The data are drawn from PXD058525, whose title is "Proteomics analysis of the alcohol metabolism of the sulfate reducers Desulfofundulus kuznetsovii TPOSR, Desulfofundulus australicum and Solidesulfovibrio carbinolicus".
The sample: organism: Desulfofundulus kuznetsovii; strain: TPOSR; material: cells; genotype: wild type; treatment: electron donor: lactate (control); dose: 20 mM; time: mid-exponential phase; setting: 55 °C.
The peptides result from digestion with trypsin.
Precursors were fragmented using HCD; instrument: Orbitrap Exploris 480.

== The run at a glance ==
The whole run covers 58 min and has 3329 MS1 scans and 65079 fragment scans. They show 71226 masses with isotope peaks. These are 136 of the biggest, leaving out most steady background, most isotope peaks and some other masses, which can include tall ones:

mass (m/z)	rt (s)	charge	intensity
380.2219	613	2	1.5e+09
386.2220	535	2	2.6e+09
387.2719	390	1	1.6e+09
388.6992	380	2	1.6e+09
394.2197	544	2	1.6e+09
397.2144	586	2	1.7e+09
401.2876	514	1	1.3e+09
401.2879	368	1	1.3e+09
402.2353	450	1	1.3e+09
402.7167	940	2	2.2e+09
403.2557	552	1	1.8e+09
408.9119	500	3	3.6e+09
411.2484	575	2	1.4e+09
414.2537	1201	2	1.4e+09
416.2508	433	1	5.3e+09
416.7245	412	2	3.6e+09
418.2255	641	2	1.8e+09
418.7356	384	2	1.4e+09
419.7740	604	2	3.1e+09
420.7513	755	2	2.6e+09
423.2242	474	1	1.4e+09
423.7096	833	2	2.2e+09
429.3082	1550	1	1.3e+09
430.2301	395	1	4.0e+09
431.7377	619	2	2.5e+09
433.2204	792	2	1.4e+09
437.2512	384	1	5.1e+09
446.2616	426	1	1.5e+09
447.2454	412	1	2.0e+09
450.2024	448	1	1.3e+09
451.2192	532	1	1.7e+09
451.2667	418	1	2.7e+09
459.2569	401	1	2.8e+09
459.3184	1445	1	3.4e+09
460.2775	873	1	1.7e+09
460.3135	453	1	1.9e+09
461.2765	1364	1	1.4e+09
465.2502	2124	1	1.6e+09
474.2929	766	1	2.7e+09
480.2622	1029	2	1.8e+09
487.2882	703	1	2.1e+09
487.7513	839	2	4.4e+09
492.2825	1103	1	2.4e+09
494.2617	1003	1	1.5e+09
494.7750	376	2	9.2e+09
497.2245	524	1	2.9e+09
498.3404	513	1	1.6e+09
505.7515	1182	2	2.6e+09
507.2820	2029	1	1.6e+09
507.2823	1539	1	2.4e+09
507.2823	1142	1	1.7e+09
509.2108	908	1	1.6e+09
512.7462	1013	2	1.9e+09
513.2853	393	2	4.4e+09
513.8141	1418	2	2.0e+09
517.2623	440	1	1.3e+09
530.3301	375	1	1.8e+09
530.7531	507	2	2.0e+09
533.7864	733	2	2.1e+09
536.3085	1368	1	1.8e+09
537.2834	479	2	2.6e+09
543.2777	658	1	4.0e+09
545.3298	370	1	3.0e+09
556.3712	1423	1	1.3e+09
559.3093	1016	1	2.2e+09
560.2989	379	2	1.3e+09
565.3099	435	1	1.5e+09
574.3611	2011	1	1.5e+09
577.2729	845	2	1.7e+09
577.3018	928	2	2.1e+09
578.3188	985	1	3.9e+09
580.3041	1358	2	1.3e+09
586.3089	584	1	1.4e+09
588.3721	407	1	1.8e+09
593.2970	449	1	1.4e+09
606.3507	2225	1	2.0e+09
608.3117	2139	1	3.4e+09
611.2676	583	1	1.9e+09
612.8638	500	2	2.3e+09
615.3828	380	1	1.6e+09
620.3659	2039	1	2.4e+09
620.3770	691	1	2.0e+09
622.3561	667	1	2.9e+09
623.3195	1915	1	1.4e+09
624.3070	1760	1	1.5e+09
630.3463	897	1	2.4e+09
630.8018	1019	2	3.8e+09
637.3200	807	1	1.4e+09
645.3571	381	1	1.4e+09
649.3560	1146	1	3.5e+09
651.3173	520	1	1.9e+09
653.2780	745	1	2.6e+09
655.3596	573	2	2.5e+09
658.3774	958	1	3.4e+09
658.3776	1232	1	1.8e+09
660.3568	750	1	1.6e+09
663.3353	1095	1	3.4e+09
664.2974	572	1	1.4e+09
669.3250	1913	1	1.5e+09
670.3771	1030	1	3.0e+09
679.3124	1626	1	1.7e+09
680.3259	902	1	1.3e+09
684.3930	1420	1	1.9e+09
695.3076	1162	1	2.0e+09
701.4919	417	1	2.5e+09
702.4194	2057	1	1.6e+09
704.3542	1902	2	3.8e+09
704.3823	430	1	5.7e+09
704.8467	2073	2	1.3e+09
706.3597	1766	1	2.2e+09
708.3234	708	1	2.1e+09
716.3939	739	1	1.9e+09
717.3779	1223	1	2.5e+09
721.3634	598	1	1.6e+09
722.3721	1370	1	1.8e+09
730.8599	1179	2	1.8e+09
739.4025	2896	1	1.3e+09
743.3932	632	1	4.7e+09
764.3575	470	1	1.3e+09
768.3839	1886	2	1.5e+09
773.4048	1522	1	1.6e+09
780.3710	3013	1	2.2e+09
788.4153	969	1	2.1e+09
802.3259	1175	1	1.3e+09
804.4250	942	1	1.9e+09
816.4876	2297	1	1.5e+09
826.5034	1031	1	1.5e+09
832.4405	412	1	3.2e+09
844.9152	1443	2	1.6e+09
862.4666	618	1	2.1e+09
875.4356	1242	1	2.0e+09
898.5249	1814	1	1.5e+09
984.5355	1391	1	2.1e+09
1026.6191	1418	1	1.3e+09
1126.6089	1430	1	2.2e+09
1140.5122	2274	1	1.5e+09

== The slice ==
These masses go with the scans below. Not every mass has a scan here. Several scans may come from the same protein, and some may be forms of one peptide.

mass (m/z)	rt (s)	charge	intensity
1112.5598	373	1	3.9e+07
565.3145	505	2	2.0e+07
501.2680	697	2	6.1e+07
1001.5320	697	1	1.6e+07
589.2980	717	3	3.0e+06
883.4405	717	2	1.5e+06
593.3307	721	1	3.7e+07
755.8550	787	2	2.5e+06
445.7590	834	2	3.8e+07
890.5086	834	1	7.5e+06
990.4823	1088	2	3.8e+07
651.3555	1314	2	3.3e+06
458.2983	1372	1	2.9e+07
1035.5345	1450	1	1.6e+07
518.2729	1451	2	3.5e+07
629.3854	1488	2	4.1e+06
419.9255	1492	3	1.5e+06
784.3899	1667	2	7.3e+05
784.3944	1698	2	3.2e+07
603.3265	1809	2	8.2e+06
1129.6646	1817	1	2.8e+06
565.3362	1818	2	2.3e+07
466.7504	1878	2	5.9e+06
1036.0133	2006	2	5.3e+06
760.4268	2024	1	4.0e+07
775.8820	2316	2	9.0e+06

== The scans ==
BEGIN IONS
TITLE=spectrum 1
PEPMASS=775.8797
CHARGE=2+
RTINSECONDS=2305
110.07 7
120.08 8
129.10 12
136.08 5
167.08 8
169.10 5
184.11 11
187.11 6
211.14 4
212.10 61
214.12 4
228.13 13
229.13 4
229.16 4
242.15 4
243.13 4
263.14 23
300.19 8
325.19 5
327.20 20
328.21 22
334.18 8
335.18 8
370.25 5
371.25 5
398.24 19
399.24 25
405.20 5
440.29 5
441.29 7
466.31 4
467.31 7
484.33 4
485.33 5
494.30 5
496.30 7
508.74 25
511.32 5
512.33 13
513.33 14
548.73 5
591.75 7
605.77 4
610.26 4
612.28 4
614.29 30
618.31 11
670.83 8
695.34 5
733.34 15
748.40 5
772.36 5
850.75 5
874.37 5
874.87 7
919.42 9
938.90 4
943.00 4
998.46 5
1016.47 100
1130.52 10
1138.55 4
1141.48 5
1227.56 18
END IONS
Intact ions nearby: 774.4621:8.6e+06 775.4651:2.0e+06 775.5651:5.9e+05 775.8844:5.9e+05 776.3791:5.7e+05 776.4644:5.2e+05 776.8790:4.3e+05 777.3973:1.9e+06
Assigned peaks:
* 129.10 = y1-H2O
* 325.19 = internal LPN
* 405.20 = y3
* 508.74 = y8++
* 605.77 = y10-NH3++
* 610.26 = internal PNPWD
* 612.28 = internal PWDNV
* 614.29 = y10++
* 618.31 = y5
* 670.83 = y11++
* 733.34 = y6
* 919.42 = y7
* 998.46 = y8-H2O
* 1016.47 = y8
* 1130.52 = y9
* 1227.56 = y10
Plausible peptides:
1. [-17.0265]-QVLPNPWDNVEEK 99%
From: 4-hydroxy-3-methylbut-2-enyl diphosphate reductase (ispH, A0A1M6HHQ0, Desulfofundulus thermosubterraneus)

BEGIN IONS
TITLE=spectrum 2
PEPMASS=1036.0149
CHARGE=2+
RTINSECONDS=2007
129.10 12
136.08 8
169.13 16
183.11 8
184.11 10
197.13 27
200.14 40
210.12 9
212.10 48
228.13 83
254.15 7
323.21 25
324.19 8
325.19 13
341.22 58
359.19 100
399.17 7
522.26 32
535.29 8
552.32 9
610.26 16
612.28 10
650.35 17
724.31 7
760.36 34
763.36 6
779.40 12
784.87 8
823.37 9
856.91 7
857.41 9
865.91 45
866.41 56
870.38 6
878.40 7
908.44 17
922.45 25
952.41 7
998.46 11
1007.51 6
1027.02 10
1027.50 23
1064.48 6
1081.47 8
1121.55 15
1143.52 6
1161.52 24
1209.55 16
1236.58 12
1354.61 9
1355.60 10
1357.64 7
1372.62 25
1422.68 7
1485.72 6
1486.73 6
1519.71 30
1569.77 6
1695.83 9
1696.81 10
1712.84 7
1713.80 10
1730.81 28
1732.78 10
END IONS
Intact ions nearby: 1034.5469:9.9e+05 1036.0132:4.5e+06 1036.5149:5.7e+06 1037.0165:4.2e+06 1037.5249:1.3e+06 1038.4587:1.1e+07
Assigned peaks:
* 136.08 = Y immonium
* 169.13 = internal PV-CO
* 184.11 = internal PN-CO
* 197.13 = internal PV
* 200.14 = a2
* 210.12 = b2-H2O
* 212.10 = internal PN
* 228.13 = b2
* 254.15 = internal PVG
* 323.21 = b3-H2O
* 324.19 = b3-NH3
* 325.19 = internal LPN
* 341.22 = b3
* 359.19 = y4
* 399.17 = internal PWD
* 522.26 = y5
* 535.29 = b5-NH3
* 552.32 = b5
* 610.26 = internal PNPWD
* 612.28 = internal PWDNV
* 650.35 = y6
* 724.31 = internal PNPWDN
* 760.36 = y13++
* 779.40 = y7
* 856.91 = b14++
* 857.41 = b14++ iso1
* 865.91 = y15++
* 866.41 = y15++ iso1
* 908.44 = y8
* 922.45 = y16++
* 1007.51 = y9
* 1027.02 = parent-H2O++
* 1027.50 = parent-NH3++
* 1121.55 = y10
* 1236.58 = y11
* 1422.68 = y12
* 1519.71 = y13
* 1695.83 = b14-NH3
* 1712.84 = b14
* 1730.81 = y15
Plausible peptides:
1. QVLPNPWDNVEEKYPVGS 99%
From: 4-hydroxy-3-methylbut-2-enyl diphosphate reductase (ispH, A0A1M6HHQ0, Desulfofundulus thermosubterraneus)

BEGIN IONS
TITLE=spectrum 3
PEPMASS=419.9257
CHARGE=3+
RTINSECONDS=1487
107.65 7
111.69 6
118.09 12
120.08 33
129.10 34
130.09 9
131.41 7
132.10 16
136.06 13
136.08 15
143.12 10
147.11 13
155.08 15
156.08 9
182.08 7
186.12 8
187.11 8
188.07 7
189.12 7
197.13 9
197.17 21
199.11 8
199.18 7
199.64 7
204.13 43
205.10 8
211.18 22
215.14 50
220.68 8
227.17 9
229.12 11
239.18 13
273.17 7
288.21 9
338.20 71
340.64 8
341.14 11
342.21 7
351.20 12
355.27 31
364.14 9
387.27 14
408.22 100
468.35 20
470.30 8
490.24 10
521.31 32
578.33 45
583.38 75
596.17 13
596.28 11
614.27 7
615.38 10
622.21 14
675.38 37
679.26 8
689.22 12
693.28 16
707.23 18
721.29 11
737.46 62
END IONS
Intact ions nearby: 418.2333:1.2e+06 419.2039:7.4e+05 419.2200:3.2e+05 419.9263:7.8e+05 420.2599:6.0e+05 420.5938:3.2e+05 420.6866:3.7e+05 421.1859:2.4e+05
Assigned peaks:
* 120.08 = F immonium
* 129.10 = y1-H2O
* 130.09 = y1-NH3
* 147.11 = y1
* 155.08 = internal PG
* 186.12 = y2-H2O
* 187.11 = y2-NH3
* 199.18 = internal II-CO
* 204.13 = y2
* 205.10 = internal GF
* 227.17 = internal II
* 229.12 = internal ID
* 338.20 = y7++
* 351.20 = y3
* 355.27 = b3
* 408.22 = y4
* 468.35 = b4
* 521.31 = y5
* 578.33 = y6
* 583.38 = b5
* 675.38 = y7
* 737.46 = b7
Plausible peptides:
1. KIIIDPGIGFGK 99%
From: Dihydropteroate synthase (SAMN02745219_01051, A0A1M6DY68, Desulfofundulus thermosubterraneus)

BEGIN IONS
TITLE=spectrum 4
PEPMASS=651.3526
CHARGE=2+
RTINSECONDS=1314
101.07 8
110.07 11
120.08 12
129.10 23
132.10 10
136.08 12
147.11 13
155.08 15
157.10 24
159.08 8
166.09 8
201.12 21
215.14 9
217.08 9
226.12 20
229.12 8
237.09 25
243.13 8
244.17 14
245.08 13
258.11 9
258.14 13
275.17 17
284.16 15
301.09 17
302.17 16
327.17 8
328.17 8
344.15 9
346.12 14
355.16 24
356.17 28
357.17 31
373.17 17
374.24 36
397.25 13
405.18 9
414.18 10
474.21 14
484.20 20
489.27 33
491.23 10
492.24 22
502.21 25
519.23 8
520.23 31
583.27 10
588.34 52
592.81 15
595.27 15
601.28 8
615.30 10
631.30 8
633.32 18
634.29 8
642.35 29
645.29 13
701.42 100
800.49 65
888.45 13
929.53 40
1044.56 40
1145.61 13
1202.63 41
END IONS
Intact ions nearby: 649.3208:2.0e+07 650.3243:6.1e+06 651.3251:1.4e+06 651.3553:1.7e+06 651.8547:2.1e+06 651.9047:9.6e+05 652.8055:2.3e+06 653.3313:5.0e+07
Assigned peaks:
* 129.10 = a2
* 147.11 = y1
* 157.10 = b2
* 159.08 = internal GT
* 201.12 = y2-NH3
* 217.08 = internal TD
* 229.12 = internal EV
* 245.08 = internal DE
* 258.14 = b3
* 275.17 = y3
* 344.15 = internal DEV
* 346.12 = internal TDE
* 355.16 = b4-H2O
* 373.17 = b4
* 374.24 = y4
* 484.20 = b5-H2O
* 489.27 = y5
* 502.21 = b5
* 583.27 = b6-H2O
* 588.34 = y6
* 592.81 = y12-H2O++
* 601.28 = b6
* 642.35 = parent-H2O++
* 701.42 = y7
* 800.49 = y8
* 929.53 = y9
* 1044.56 = y10
* 1145.61 = y11
* 1202.63 = y12
Plausible peptides:
1. VGTDEVLVDVGAK 99%
From: 4-hydroxy-3-methylbut-2-enyl diphosphate reductase (ispH, A0A1M6HHQ0, Desulfofundulus thermosubterraneus)

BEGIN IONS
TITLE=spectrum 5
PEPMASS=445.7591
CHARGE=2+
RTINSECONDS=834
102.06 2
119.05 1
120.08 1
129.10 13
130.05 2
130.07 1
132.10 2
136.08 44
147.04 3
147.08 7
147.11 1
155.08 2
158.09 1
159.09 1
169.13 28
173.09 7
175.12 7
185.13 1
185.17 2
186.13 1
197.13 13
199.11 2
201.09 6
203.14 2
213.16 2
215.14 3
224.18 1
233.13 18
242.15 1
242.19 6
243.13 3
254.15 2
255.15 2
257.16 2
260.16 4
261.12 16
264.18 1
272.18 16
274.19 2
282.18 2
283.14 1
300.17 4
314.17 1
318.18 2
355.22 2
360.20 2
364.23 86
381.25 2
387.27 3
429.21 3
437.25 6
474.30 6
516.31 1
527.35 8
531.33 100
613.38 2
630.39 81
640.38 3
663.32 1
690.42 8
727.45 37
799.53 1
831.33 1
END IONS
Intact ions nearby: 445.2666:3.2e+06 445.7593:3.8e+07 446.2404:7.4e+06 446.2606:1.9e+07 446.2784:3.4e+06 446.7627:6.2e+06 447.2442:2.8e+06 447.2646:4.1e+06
Assigned peaks:
* 136.08 = Y immonium
* 158.09 = y1-NH3
* 169.13 = internal PV-CO
* 175.12 = y1
* 185.17 = internal IV-CO
* 197.13 = internal PV
* 213.16 = internal IV
* 233.13 = a2
* 254.15 = internal PVG
* 257.16 = y2-NH3
* 261.12 = b2
* 274.19 = y2
* 355.22 = y7-H2O++
* 360.20 = b3
* 364.23 = y7++
* 387.27 = y3
* 437.25 = parent-NH3++
* 474.30 = y4
* 531.33 = y5
* 630.39 = y6
* 727.45 = y7
Plausible peptides:
1. YPVGSIVR 99%
From: 4-hydroxy-3-methylbut-2-enyl diphosphate reductase (ispH, A0A1M6HHQ0, Desulfofundulus thermosubterraneus)

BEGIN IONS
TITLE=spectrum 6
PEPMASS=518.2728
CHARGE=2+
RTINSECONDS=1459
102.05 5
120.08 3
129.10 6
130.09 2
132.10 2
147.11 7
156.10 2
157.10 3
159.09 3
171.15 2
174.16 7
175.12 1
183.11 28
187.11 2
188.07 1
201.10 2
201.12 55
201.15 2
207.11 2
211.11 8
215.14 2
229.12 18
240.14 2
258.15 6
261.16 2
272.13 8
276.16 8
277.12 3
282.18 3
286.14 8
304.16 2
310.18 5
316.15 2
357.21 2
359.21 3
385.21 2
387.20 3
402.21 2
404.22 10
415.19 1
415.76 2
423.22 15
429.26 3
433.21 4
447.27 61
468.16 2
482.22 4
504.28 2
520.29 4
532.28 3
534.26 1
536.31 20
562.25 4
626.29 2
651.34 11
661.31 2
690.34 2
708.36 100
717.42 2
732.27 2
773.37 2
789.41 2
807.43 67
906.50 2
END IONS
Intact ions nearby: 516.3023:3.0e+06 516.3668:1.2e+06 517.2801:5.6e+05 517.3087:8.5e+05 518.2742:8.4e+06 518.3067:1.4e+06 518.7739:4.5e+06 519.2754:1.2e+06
Assigned peaks:
* 102.05 = a1
* 120.08 = F immonium
* 129.10 = y1-H2O
* 130.09 = y1-NH3
* 147.11 = y1
* 157.10 = internal VG
* 201.12 = a2
* 211.11 = b2-H2O
* 229.12 = b2
* 258.15 = y2-H2O
* 261.16 = internal LF
* 272.13 = internal VGD
* 276.16 = y2
* 277.12 = internal FE
* 286.14 = internal GDL
* 310.18 = b3-H2O
* 357.21 = a4
* 385.21 = b4
* 404.22 = y7++
* 423.22 = y3
* 433.21 = internal GDLF
* 482.22 = b5-H2O
* 536.31 = y4
* 651.34 = y5
* 690.34 = y6-H2O
* 708.36 = y6
* 789.41 = y7-H2O
* 807.43 = y7
* 906.50 = y8
Plausible peptides:
1. EVVGDLFEK 99%
From: 4-hydroxy-3-methylbut-2-enyl diphosphate reductase (ispH, A0A1M6HHQ0, Desulfofundulus thermosubterraneus)

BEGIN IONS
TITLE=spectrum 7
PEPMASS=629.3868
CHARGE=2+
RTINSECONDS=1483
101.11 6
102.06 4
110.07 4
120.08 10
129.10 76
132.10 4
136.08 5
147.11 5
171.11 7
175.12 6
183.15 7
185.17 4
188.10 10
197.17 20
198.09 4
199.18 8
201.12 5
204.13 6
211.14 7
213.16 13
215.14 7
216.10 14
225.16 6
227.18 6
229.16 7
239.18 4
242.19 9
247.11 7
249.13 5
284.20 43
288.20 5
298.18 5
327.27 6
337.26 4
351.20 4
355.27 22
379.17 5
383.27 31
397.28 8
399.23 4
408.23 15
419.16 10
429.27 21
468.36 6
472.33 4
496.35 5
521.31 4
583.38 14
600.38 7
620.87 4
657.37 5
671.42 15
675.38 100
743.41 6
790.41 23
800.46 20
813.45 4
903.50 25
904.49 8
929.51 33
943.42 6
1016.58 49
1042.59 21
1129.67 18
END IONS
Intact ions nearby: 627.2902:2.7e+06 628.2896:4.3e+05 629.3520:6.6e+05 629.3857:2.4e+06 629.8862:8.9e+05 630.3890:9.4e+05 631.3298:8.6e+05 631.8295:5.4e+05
Same neutral mass as scan 3, in a different charge state and at about the same time. Shared peaks include that scan's b4, b5, y1, y2, y3, y4, y5 and y7.
Assigned peaks:
* 101.11 = a1
* 120.08 = F immonium
* 129.10 = y1-H2O
* 147.11 = y1
* 171.11 = internal GI
* 199.18 = internal II-CO
* 204.13 = y2
* 225.16 = b2-NH3
* 227.18 = internal II
* 242.19 = b2
* 327.27 = a3
* 337.26 = b3-H2O
* 351.20 = y3
* 355.27 = b3
* 408.23 = y4
* 468.36 = b4
* 521.31 = y5
* 583.38 = b5
* 620.87 = parent-NH3++
* 675.38 = y7
* 790.41 = y8
* 903.50 = y9
* 1016.58 = y10
* 1129.67 = y11
Plausible peptides:
1. KIIIDPGIGFGK 90%
From: Dihydropteroate synthase (SAMN02745219_01051, A0A1M6DY68, Desulfofundulus thermosubterraneus)

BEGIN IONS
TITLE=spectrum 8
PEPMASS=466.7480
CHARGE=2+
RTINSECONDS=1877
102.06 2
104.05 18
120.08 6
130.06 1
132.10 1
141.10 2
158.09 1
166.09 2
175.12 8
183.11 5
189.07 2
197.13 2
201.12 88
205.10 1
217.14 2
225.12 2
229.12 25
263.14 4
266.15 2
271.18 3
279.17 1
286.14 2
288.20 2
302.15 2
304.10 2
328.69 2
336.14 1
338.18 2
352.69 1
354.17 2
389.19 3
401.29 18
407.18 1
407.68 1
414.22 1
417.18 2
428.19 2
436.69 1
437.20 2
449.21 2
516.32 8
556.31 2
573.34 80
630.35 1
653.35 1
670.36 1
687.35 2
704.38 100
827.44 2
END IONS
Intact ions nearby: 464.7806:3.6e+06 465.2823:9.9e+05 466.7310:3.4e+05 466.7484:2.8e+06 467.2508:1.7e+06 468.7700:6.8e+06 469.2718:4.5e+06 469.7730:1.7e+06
Assigned peaks:
* 104.05 = M immonium
* 158.09 = y1-NH3
* 175.12 = y1
* 189.07 = internal MG
* 201.12 = a2
* 229.12 = b2
* 271.18 = y2-NH3
* 286.14 = internal GDI
* 288.20 = y2
* 304.10 = internal MGD
* 352.69 = y6++
* 389.19 = a4
* 401.29 = y3
* 417.18 = b4
* 516.32 = y4
* 556.31 = y5-NH3
* 573.34 = y5
* 687.35 = y6-NH3
* 704.38 = y6
Plausible peptides:
1. DLMGDIIR 99%
From: a variant or close relative of Dihydropteroate synthase (SAMN02745219_01051, A0A1M6DY68, Desulfofundulus thermosubterraneus)

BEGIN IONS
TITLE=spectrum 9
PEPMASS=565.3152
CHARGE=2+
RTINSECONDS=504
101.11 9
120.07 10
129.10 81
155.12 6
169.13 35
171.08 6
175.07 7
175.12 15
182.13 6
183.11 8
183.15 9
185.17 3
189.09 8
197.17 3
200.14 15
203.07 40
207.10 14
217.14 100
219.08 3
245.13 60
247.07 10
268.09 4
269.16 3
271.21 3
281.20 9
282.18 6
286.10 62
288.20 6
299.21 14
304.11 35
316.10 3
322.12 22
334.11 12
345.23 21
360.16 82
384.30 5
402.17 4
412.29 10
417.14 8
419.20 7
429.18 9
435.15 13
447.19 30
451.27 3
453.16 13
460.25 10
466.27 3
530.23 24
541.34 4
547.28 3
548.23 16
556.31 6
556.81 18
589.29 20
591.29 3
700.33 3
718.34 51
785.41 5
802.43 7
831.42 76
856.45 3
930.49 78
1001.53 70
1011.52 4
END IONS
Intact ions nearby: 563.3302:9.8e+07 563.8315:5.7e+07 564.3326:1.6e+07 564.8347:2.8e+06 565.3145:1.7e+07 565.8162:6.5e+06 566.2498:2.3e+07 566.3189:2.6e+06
Assigned peaks:
* 101.11 = a1
* 175.12 = y1
* 182.13 = b2-H2O
* 183.11 = b2-NH3
* 200.14 = b2
* 271.21 = a3
* 281.20 = b3-H2O
* 282.18 = b3-NH3
* 299.21 = b3
* 345.23 = y3
* 384.30 = a4
* 412.29 = b4
* 460.25 = y4
* 541.34 = b5
* 556.31 = parent-H2O++
* 556.81 = parent-NH3++
* 589.29 = y5
* 718.34 = y6
* 785.41 = b7
* 831.42 = y7
* 856.45 = b8
* 930.49 = y8
* 1001.53 = y9
Plausible peptides:
1. KAVLEEDAVR 99%
From: 4-hydroxy-3-methylbut-2-enyl diphosphate reductase (ispH, A0A1M6HHQ0, Desulfofundulus thermosubterraneus)

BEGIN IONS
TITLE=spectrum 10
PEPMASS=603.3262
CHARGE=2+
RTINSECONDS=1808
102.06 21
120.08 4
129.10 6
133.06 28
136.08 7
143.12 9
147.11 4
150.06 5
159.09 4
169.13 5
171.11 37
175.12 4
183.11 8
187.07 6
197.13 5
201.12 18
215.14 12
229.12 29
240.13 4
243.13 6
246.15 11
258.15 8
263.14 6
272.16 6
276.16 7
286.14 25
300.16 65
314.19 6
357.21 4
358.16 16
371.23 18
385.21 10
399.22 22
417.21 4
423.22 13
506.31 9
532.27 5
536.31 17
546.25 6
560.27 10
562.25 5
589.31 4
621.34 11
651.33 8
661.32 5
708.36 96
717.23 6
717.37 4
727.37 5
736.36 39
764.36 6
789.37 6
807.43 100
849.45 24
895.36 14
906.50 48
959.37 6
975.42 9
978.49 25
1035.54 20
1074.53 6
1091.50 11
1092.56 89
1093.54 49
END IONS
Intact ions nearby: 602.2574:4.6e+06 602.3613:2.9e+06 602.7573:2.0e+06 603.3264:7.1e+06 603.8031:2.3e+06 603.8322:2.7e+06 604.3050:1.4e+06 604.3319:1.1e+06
Relative to scan 6, the neutral mass is about 170.11 Da heavier. Recurring here: scan 6's y1, y2, y3, y4, y5, y6, y7 and y8. Moved by the same mass: that scan's b2 to 399.22 (b4 here).
Assigned peaks:
* 102.06 = E immonium
* 120.08 = F immonium
* 129.10 = y1-H2O
* 143.12 = a2
* 147.11 = y1
* 171.11 = b2
* 187.07 = internal GE
* 201.12 = internal EV-CO
* 229.12 = internal EV
* 258.15 = y2-H2O
* 272.16 = a3
* 276.16 = y2
* 286.14 = internal GEV
* 300.16 = b3
* 371.23 = a4
* 385.21 = internal GEVV
* 399.22 = b4
* 423.22 = y3
* 536.31 = y4
* 651.33 = y5
* 708.36 = y6
* 807.43 = y7
* 906.50 = y8
* 1035.54 = y9
* 1092.56 = y10
Plausible peptides:
1. IGEVVGDLFEK 99%
From: 4-hydroxy-3-methylbut-2-enyl diphosphate reductase (ispH, A0A1M6HHQ0, Desulfofundulus thermosubterraneus)

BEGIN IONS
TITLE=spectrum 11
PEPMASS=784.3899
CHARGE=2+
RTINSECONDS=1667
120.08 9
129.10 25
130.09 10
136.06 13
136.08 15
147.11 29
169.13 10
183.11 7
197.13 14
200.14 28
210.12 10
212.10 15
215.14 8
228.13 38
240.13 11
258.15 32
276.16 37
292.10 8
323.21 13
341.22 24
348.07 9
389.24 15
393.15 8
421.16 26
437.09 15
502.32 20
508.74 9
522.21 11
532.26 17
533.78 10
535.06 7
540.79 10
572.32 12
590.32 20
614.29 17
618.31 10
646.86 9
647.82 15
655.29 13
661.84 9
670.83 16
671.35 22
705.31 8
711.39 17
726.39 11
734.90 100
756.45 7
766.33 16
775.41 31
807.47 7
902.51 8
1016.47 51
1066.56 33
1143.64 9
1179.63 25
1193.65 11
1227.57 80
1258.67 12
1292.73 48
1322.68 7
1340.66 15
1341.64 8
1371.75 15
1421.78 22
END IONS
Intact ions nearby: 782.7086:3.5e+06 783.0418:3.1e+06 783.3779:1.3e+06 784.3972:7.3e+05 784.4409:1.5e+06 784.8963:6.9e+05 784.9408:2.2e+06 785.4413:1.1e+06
Relative to scan 1, the neutral mass is about 17.02 Da heavier. Shared peaks include that scan's y5, y8, y8++, y10, y10++ and y11++.
Assigned peaks:
* 129.10 = y1-H2O
* 130.09 = y1-NH3
* 147.11 = y1
* 200.14 = a2
* 210.12 = b2-H2O
* 228.13 = b2
* 258.15 = y2-H2O
* 276.16 = y2
* 323.21 = b3-H2O
* 341.22 = b3
* 508.74 = y8++
* 614.29 = y10++
* 618.31 = y5
* 670.83 = y11++
* 1016.47 = y8
* 1227.57 = y10
* 1340.66 = y11
Plausible peptides:
1. QVLPNPWDNVEEK 98%
From: 4-hydroxy-3-methylbut-2-enyl diphosphate reductase (ispH, A0A1M6HHQ0, Desulfofundulus thermosubterraneus)

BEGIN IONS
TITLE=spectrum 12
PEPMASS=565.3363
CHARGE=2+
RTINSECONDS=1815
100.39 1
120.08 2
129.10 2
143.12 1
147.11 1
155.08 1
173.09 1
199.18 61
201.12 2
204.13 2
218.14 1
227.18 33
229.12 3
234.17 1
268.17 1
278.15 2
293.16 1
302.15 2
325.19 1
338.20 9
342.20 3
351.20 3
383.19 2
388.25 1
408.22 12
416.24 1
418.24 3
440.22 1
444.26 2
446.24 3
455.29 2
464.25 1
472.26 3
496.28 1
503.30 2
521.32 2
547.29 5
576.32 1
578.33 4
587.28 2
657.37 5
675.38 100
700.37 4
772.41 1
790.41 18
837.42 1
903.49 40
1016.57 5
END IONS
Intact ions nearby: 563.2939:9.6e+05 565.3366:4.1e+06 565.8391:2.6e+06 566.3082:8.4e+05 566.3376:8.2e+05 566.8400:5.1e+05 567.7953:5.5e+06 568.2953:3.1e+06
Against scan 3, the neutral mass is about 128.10 Da lighter. Recurring here: that scan's y1, y2, y3, y4, y6, y7 and y7++. Shifted by that mass: scan 3's b3 to 227.18 (b2 here), b5 to 455.29 (b4 here).
Assigned peaks:
* 120.08 = F immonium
* 129.10 = y1-H2O
* 147.11 = y1
* 155.08 = internal PG
* 199.18 = a2
* 201.12 = internal ID-CO
* 204.13 = y2
* 227.18 = b2
* 229.12 = internal ID
* 268.17 = internal PGI
* 325.19 = internal PGIG
* 338.20 = y7++
* 342.20 = internal IID
* 351.20 = y3
* 383.19 = internal IDPG
* 408.22 = y4
* 455.29 = b4
* 472.26 = internal PGIGF
* 578.33 = y6
* 675.38 = y7
* 772.41 = y8-H2O
* 790.41 = y8
* 903.49 = y9
* 1016.57 = y10
Plausible peptides:
1. IIIDPGIGFGK 99%
From: Dihydropteroate synthase (SAMN02745219_01051, A0A1M6DY68, Desulfofundulus thermosubterraneus)

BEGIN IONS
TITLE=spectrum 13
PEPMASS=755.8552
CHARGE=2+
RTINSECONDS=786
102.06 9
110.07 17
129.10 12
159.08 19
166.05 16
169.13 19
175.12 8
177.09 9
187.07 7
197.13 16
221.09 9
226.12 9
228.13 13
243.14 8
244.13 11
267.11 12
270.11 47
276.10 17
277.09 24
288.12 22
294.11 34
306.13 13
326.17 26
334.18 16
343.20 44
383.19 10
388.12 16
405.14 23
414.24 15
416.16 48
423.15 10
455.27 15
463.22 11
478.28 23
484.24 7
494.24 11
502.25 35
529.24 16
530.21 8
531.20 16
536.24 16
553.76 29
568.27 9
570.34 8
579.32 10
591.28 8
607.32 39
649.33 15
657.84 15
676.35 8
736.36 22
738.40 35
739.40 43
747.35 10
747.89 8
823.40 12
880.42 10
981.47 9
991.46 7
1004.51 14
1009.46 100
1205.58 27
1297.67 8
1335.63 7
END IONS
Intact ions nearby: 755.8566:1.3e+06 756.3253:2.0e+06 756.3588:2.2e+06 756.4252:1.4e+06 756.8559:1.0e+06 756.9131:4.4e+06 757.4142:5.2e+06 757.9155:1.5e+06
Assigned peaks:
* 102.06 = y1-H2O
* 110.07 = H immonium
* 159.08 = y2-H2O
* 177.09 = y2
* 228.13 = b2
* 288.12 = y3-H2O
* 306.13 = y3
* 326.17 = internal EPV
* 383.19 = internal GEPV
* 484.24 = y5-H2O
* 494.24 = b4
* 502.25 = y5
* 553.76 = b10++
* 579.32 = a5
* 607.32 = b5
* 736.36 = b6
* 823.40 = b7
* 880.42 = b8
* 981.47 = a9
* 991.46 = b9-H2O
* 1009.46 = b9
* 1205.58 = b11
Plausible peptides:
1. LNEHLESGEPVEGT 99%
From: 4-hydroxy-3-methylbut-2-enyl diphosphate reductase (ispH, A0A1M6HHQ0, Desulfofundulus thermosubterraneus)

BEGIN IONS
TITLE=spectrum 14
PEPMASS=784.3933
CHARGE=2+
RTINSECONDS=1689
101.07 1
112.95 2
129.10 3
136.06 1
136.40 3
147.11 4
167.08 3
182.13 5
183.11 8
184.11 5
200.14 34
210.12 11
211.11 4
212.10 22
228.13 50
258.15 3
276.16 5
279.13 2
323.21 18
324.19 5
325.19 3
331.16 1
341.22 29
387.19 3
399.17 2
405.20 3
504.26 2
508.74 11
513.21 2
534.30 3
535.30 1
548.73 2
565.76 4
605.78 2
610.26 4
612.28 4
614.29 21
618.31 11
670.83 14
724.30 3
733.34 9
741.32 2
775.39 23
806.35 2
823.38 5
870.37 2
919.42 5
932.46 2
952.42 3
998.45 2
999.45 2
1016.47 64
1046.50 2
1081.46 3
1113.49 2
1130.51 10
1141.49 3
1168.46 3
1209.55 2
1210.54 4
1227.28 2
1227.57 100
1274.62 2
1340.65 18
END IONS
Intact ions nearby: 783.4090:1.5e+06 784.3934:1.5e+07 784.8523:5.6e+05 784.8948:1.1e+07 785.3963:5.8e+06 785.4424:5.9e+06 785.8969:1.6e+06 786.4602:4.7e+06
Same precursor as scan 11 and at about the same time. The peaks in common include that scan's y2, y5, y8, y8++, y10, y10++, y11 and y11++.
Assigned peaks:
* 101.07 = a1
* 129.10 = y1-H2O
* 147.11 = y1
* 184.11 = internal PN-CO
* 200.14 = a2
* 210.12 = b2-H2O
* 211.11 = b2-NH3
* 212.10 = internal PN
* 228.13 = b2
* 258.15 = y2-H2O
* 276.16 = y2
* 323.21 = b3-H2O
* 324.19 = b3-NH3
* 325.19 = internal LPN
* 341.22 = b3
* 387.19 = y3-H2O
* 399.17 = internal PWD
* 405.20 = y3
* 504.26 = y4
* 508.74 = y8++
* 513.21 = internal NPWD
* 534.30 = b5-H2O
* 565.76 = y9++
* 605.78 = y10-NH3++
* 610.26 = internal PNPWD
* 612.28 = internal PWDNV
* 614.29 = y10++
* 618.31 = y5
* 670.83 = y11++
* 724.30 = internal PNPWDN
* 733.34 = y6
* 741.32 = internal PWDNVE
* 775.39 = parent-H2O++
* 919.42 = y7
* 932.46 = b8-H2O
* 998.45 = y8-H2O
* 999.45 = y8-NH3
* 1016.47 = y8
* 1046.50 = b9-H2O
* 1113.49 = y9-NH3
* 1130.51 = y9
* 1209.55 = y10-H2O
* 1210.54 = y10-NH3
* 1227.57 = y10
* 1274.62 = b11-H2O
* 1340.65 = y11
Plausible peptides:
1. QVLPNPWDNVEEK 99%
From: 4-hydroxy-3-methylbut-2-enyl diphosphate reductase (ispH, A0A1M6HHQ0, Desulfofundulus thermosubterraneus)

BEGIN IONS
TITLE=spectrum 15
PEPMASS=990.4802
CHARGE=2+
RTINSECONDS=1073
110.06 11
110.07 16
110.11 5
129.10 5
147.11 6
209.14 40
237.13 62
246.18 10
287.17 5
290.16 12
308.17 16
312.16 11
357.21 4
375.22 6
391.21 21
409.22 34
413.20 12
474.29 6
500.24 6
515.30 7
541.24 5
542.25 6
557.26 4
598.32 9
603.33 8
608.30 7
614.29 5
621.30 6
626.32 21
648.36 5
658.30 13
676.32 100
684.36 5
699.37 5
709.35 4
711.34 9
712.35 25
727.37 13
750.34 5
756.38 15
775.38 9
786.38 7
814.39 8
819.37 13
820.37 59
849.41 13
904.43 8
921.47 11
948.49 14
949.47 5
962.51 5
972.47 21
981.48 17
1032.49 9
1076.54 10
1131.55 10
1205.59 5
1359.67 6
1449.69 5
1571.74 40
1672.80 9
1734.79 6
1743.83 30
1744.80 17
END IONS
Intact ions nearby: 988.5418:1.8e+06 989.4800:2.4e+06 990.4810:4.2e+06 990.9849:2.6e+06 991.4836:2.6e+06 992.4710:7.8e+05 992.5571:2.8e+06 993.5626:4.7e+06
Assigned peaks:
* 110.07 = H immonium
* 129.10 = y1-H2O
* 147.11 = y1
* 209.14 = a2
* 237.13 = b2
* 246.18 = y2
* 290.16 = b3-H2O
* 308.17 = b3
* 357.21 = y3-H2O
* 375.22 = y3
* 391.21 = b4-H2O
* 409.22 = b4
* 474.29 = y4
* 603.33 = y5
* 621.30 = b6
* 750.34 = b7
* 775.38 = y7
* 786.38 = y14++
* 849.41 = b8
* 904.43 = y8
* 948.49 = b9
* 981.48 = parent-H2O++
* 1032.49 = y9
* 1076.54 = b10
* 1131.55 = y10
* 1205.59 = b11
* 1359.67 = y12
* 1571.74 = y14
* 1672.80 = y15
* 1734.79 = b16
* 1743.83 = y16
Plausible peptides:
1. HVATPDEVVQEGDEVEVK 99%
From: 4-hydroxy-3-methylbut-2-enyl diphosphate reductase (ispH, A0A1M6HHQ0, Desulfofundulus thermosubterraneus)

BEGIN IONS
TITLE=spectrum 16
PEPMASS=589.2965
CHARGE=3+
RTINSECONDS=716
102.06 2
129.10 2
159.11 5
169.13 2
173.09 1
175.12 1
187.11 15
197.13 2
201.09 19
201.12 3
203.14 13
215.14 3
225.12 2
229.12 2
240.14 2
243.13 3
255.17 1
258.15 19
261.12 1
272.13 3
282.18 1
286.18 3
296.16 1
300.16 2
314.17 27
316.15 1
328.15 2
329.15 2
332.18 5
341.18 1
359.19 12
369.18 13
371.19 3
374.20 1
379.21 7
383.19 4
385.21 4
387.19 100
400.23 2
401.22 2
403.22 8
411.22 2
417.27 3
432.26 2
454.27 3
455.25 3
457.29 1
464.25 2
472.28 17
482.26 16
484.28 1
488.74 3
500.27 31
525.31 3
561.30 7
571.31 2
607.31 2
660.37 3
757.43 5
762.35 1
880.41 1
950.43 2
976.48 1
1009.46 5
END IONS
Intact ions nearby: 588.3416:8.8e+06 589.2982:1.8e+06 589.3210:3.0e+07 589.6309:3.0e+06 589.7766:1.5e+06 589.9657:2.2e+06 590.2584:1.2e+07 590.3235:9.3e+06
Against scan 13, the neutral mass is about 255.17 Da heavier. The peaks in common include scan 13's b5, b8 and b9. Moved by the same mass: scan 13's y2 to 432.26 (y4 here), y3 to 561.30 (y5 here), y5 to 757.43 (y7 here).
Assigned peaks:
* 102.06 = E immonium
* 175.12 = y1
* 379.21 = y7++
* 432.26 = y4
* 561.30 = y5
* 607.31 = b5
* 660.37 = y6
* 757.43 = y7
* 880.41 = b8
* 1009.46 = b9
Plausible peptides:
1. LNEHLESGEPVEGTVR 90%
From: 4-hydroxy-3-methylbut-2-enyl diphosphate reductase (ispH, A0A1M6HHQ0, Desulfofundulus thermosubterraneus)

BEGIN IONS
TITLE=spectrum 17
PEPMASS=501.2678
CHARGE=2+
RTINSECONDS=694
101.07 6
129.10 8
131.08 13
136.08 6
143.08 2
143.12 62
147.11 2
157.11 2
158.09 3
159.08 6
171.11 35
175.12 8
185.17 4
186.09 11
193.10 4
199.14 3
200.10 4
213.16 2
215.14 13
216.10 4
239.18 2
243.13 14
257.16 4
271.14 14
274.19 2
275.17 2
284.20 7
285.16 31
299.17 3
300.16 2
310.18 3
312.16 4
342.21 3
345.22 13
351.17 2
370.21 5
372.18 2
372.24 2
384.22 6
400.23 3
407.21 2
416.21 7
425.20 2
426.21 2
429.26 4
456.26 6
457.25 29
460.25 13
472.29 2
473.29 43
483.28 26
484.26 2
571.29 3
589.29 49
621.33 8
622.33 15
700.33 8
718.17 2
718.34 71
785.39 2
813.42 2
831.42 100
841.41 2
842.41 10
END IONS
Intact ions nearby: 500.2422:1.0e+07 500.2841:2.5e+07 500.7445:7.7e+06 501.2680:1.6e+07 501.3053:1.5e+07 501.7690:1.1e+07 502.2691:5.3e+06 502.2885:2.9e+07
Against scan 9, this peptide measures about 128.09 Da lighter. Recurring here: scan 9's y1, y3, y4, y5, y6 and y7. Shifted by that mass: that scan's b3 to 171.11 (b2 here), b4 to 284.20 (b3 here).
Assigned peaks:
* 143.12 = a2
* 157.11 = y1-H2O
* 158.09 = y1-NH3
* 171.11 = b2
* 175.12 = y1
* 185.17 = internal VL-CO
* 213.16 = internal VL
* 215.14 = internal LE-CO
* 243.13 = internal LE
* 257.16 = y2-NH3
* 274.19 = y2
* 284.20 = b3
* 345.22 = y3
* 372.18 = internal LEE
* 407.21 = y7-H2O++
* 416.21 = y7++
* 460.25 = y4
* 571.29 = y5-H2O
* 589.29 = y5
* 700.33 = y6-H2O
* 718.34 = y6
* 813.42 = y7-H2O
* 831.42 = y7
Plausible peptides:
1. AVLEEDAVR 99%
From: 4-hydroxy-3-methylbut-2-enyl diphosphate reductase (ispH, A0A1M6HHQ0, Desulfofundulus thermosubterraneus)

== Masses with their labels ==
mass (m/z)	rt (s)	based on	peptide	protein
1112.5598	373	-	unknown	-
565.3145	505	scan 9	KAVLEEDAVR	ispH
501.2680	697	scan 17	AVLEEDAVR	ispH
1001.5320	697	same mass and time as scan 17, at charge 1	AVLEEDAVR	ispH
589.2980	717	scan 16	LNEHLESGEPVEGTVR	ispH
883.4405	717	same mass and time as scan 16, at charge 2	LNEHLESGEPVEGTVR	ispH
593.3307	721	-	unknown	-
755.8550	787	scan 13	LNEHLESGEPVEGT	ispH
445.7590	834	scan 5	YPVGSIVR	ispH
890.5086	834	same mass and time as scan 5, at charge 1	YPVGSIVR	ispH
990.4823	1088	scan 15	HVATPDEVVQEGDEVEVK	ispH
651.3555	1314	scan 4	VGTDEVLVDVGAK	ispH
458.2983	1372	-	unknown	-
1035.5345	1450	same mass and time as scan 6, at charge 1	EVVGDLFEK	ispH
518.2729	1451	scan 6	EVVGDLFEK	ispH
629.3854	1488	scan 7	KIIIDPGIGFGK	Dihydropteroate synthase (A0A1M6DY68)
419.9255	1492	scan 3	KIIIDPGIGFGK	Dihydropteroate synthase (A0A1M6DY68)
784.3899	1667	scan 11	QVLPNPWDNVEEK	ispH
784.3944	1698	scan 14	QVLPNPWDNVEEK	ispH
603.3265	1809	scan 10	IGEVVGDLFEK	ispH
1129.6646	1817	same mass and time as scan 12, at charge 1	IIIDPGIGFGK	Dihydropteroate synthase (A0A1M6DY68)
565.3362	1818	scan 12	IIIDPGIGFGK	Dihydropteroate synthase (A0A1M6DY68)
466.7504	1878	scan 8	DLMGDIIR	a variant or close relative of Dihydropteroate synthase (A0A1M6DY68)
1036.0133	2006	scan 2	QVLPNPWDNVEEKYPVGS	ispH
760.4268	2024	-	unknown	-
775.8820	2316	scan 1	[-17.0265]-QVLPNPWDNVEEK	ispH

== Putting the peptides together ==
- Scans 1, 2, 4, 5, 6, 9, 10, 11, 13, 14, 15, 16 and 17: 11 peptides of 4-hydroxy-3-methylbut-2-enyl diphosphate reductase (ispH, A0A1M6HHQ0, Desulfofundulus thermosubterraneus). These scans cover residues 355-367, 425-440, 497-506, 587-607, 639-656 and 699-709 of its 709 residues.
- Scans 3, 7, 8 and 12: 3 peptides of Dihydropteroate synthase (SAMN02745219_01051, A0A1M6DY68, Desulfofundulus thermosubterraneus) or of its close relatives.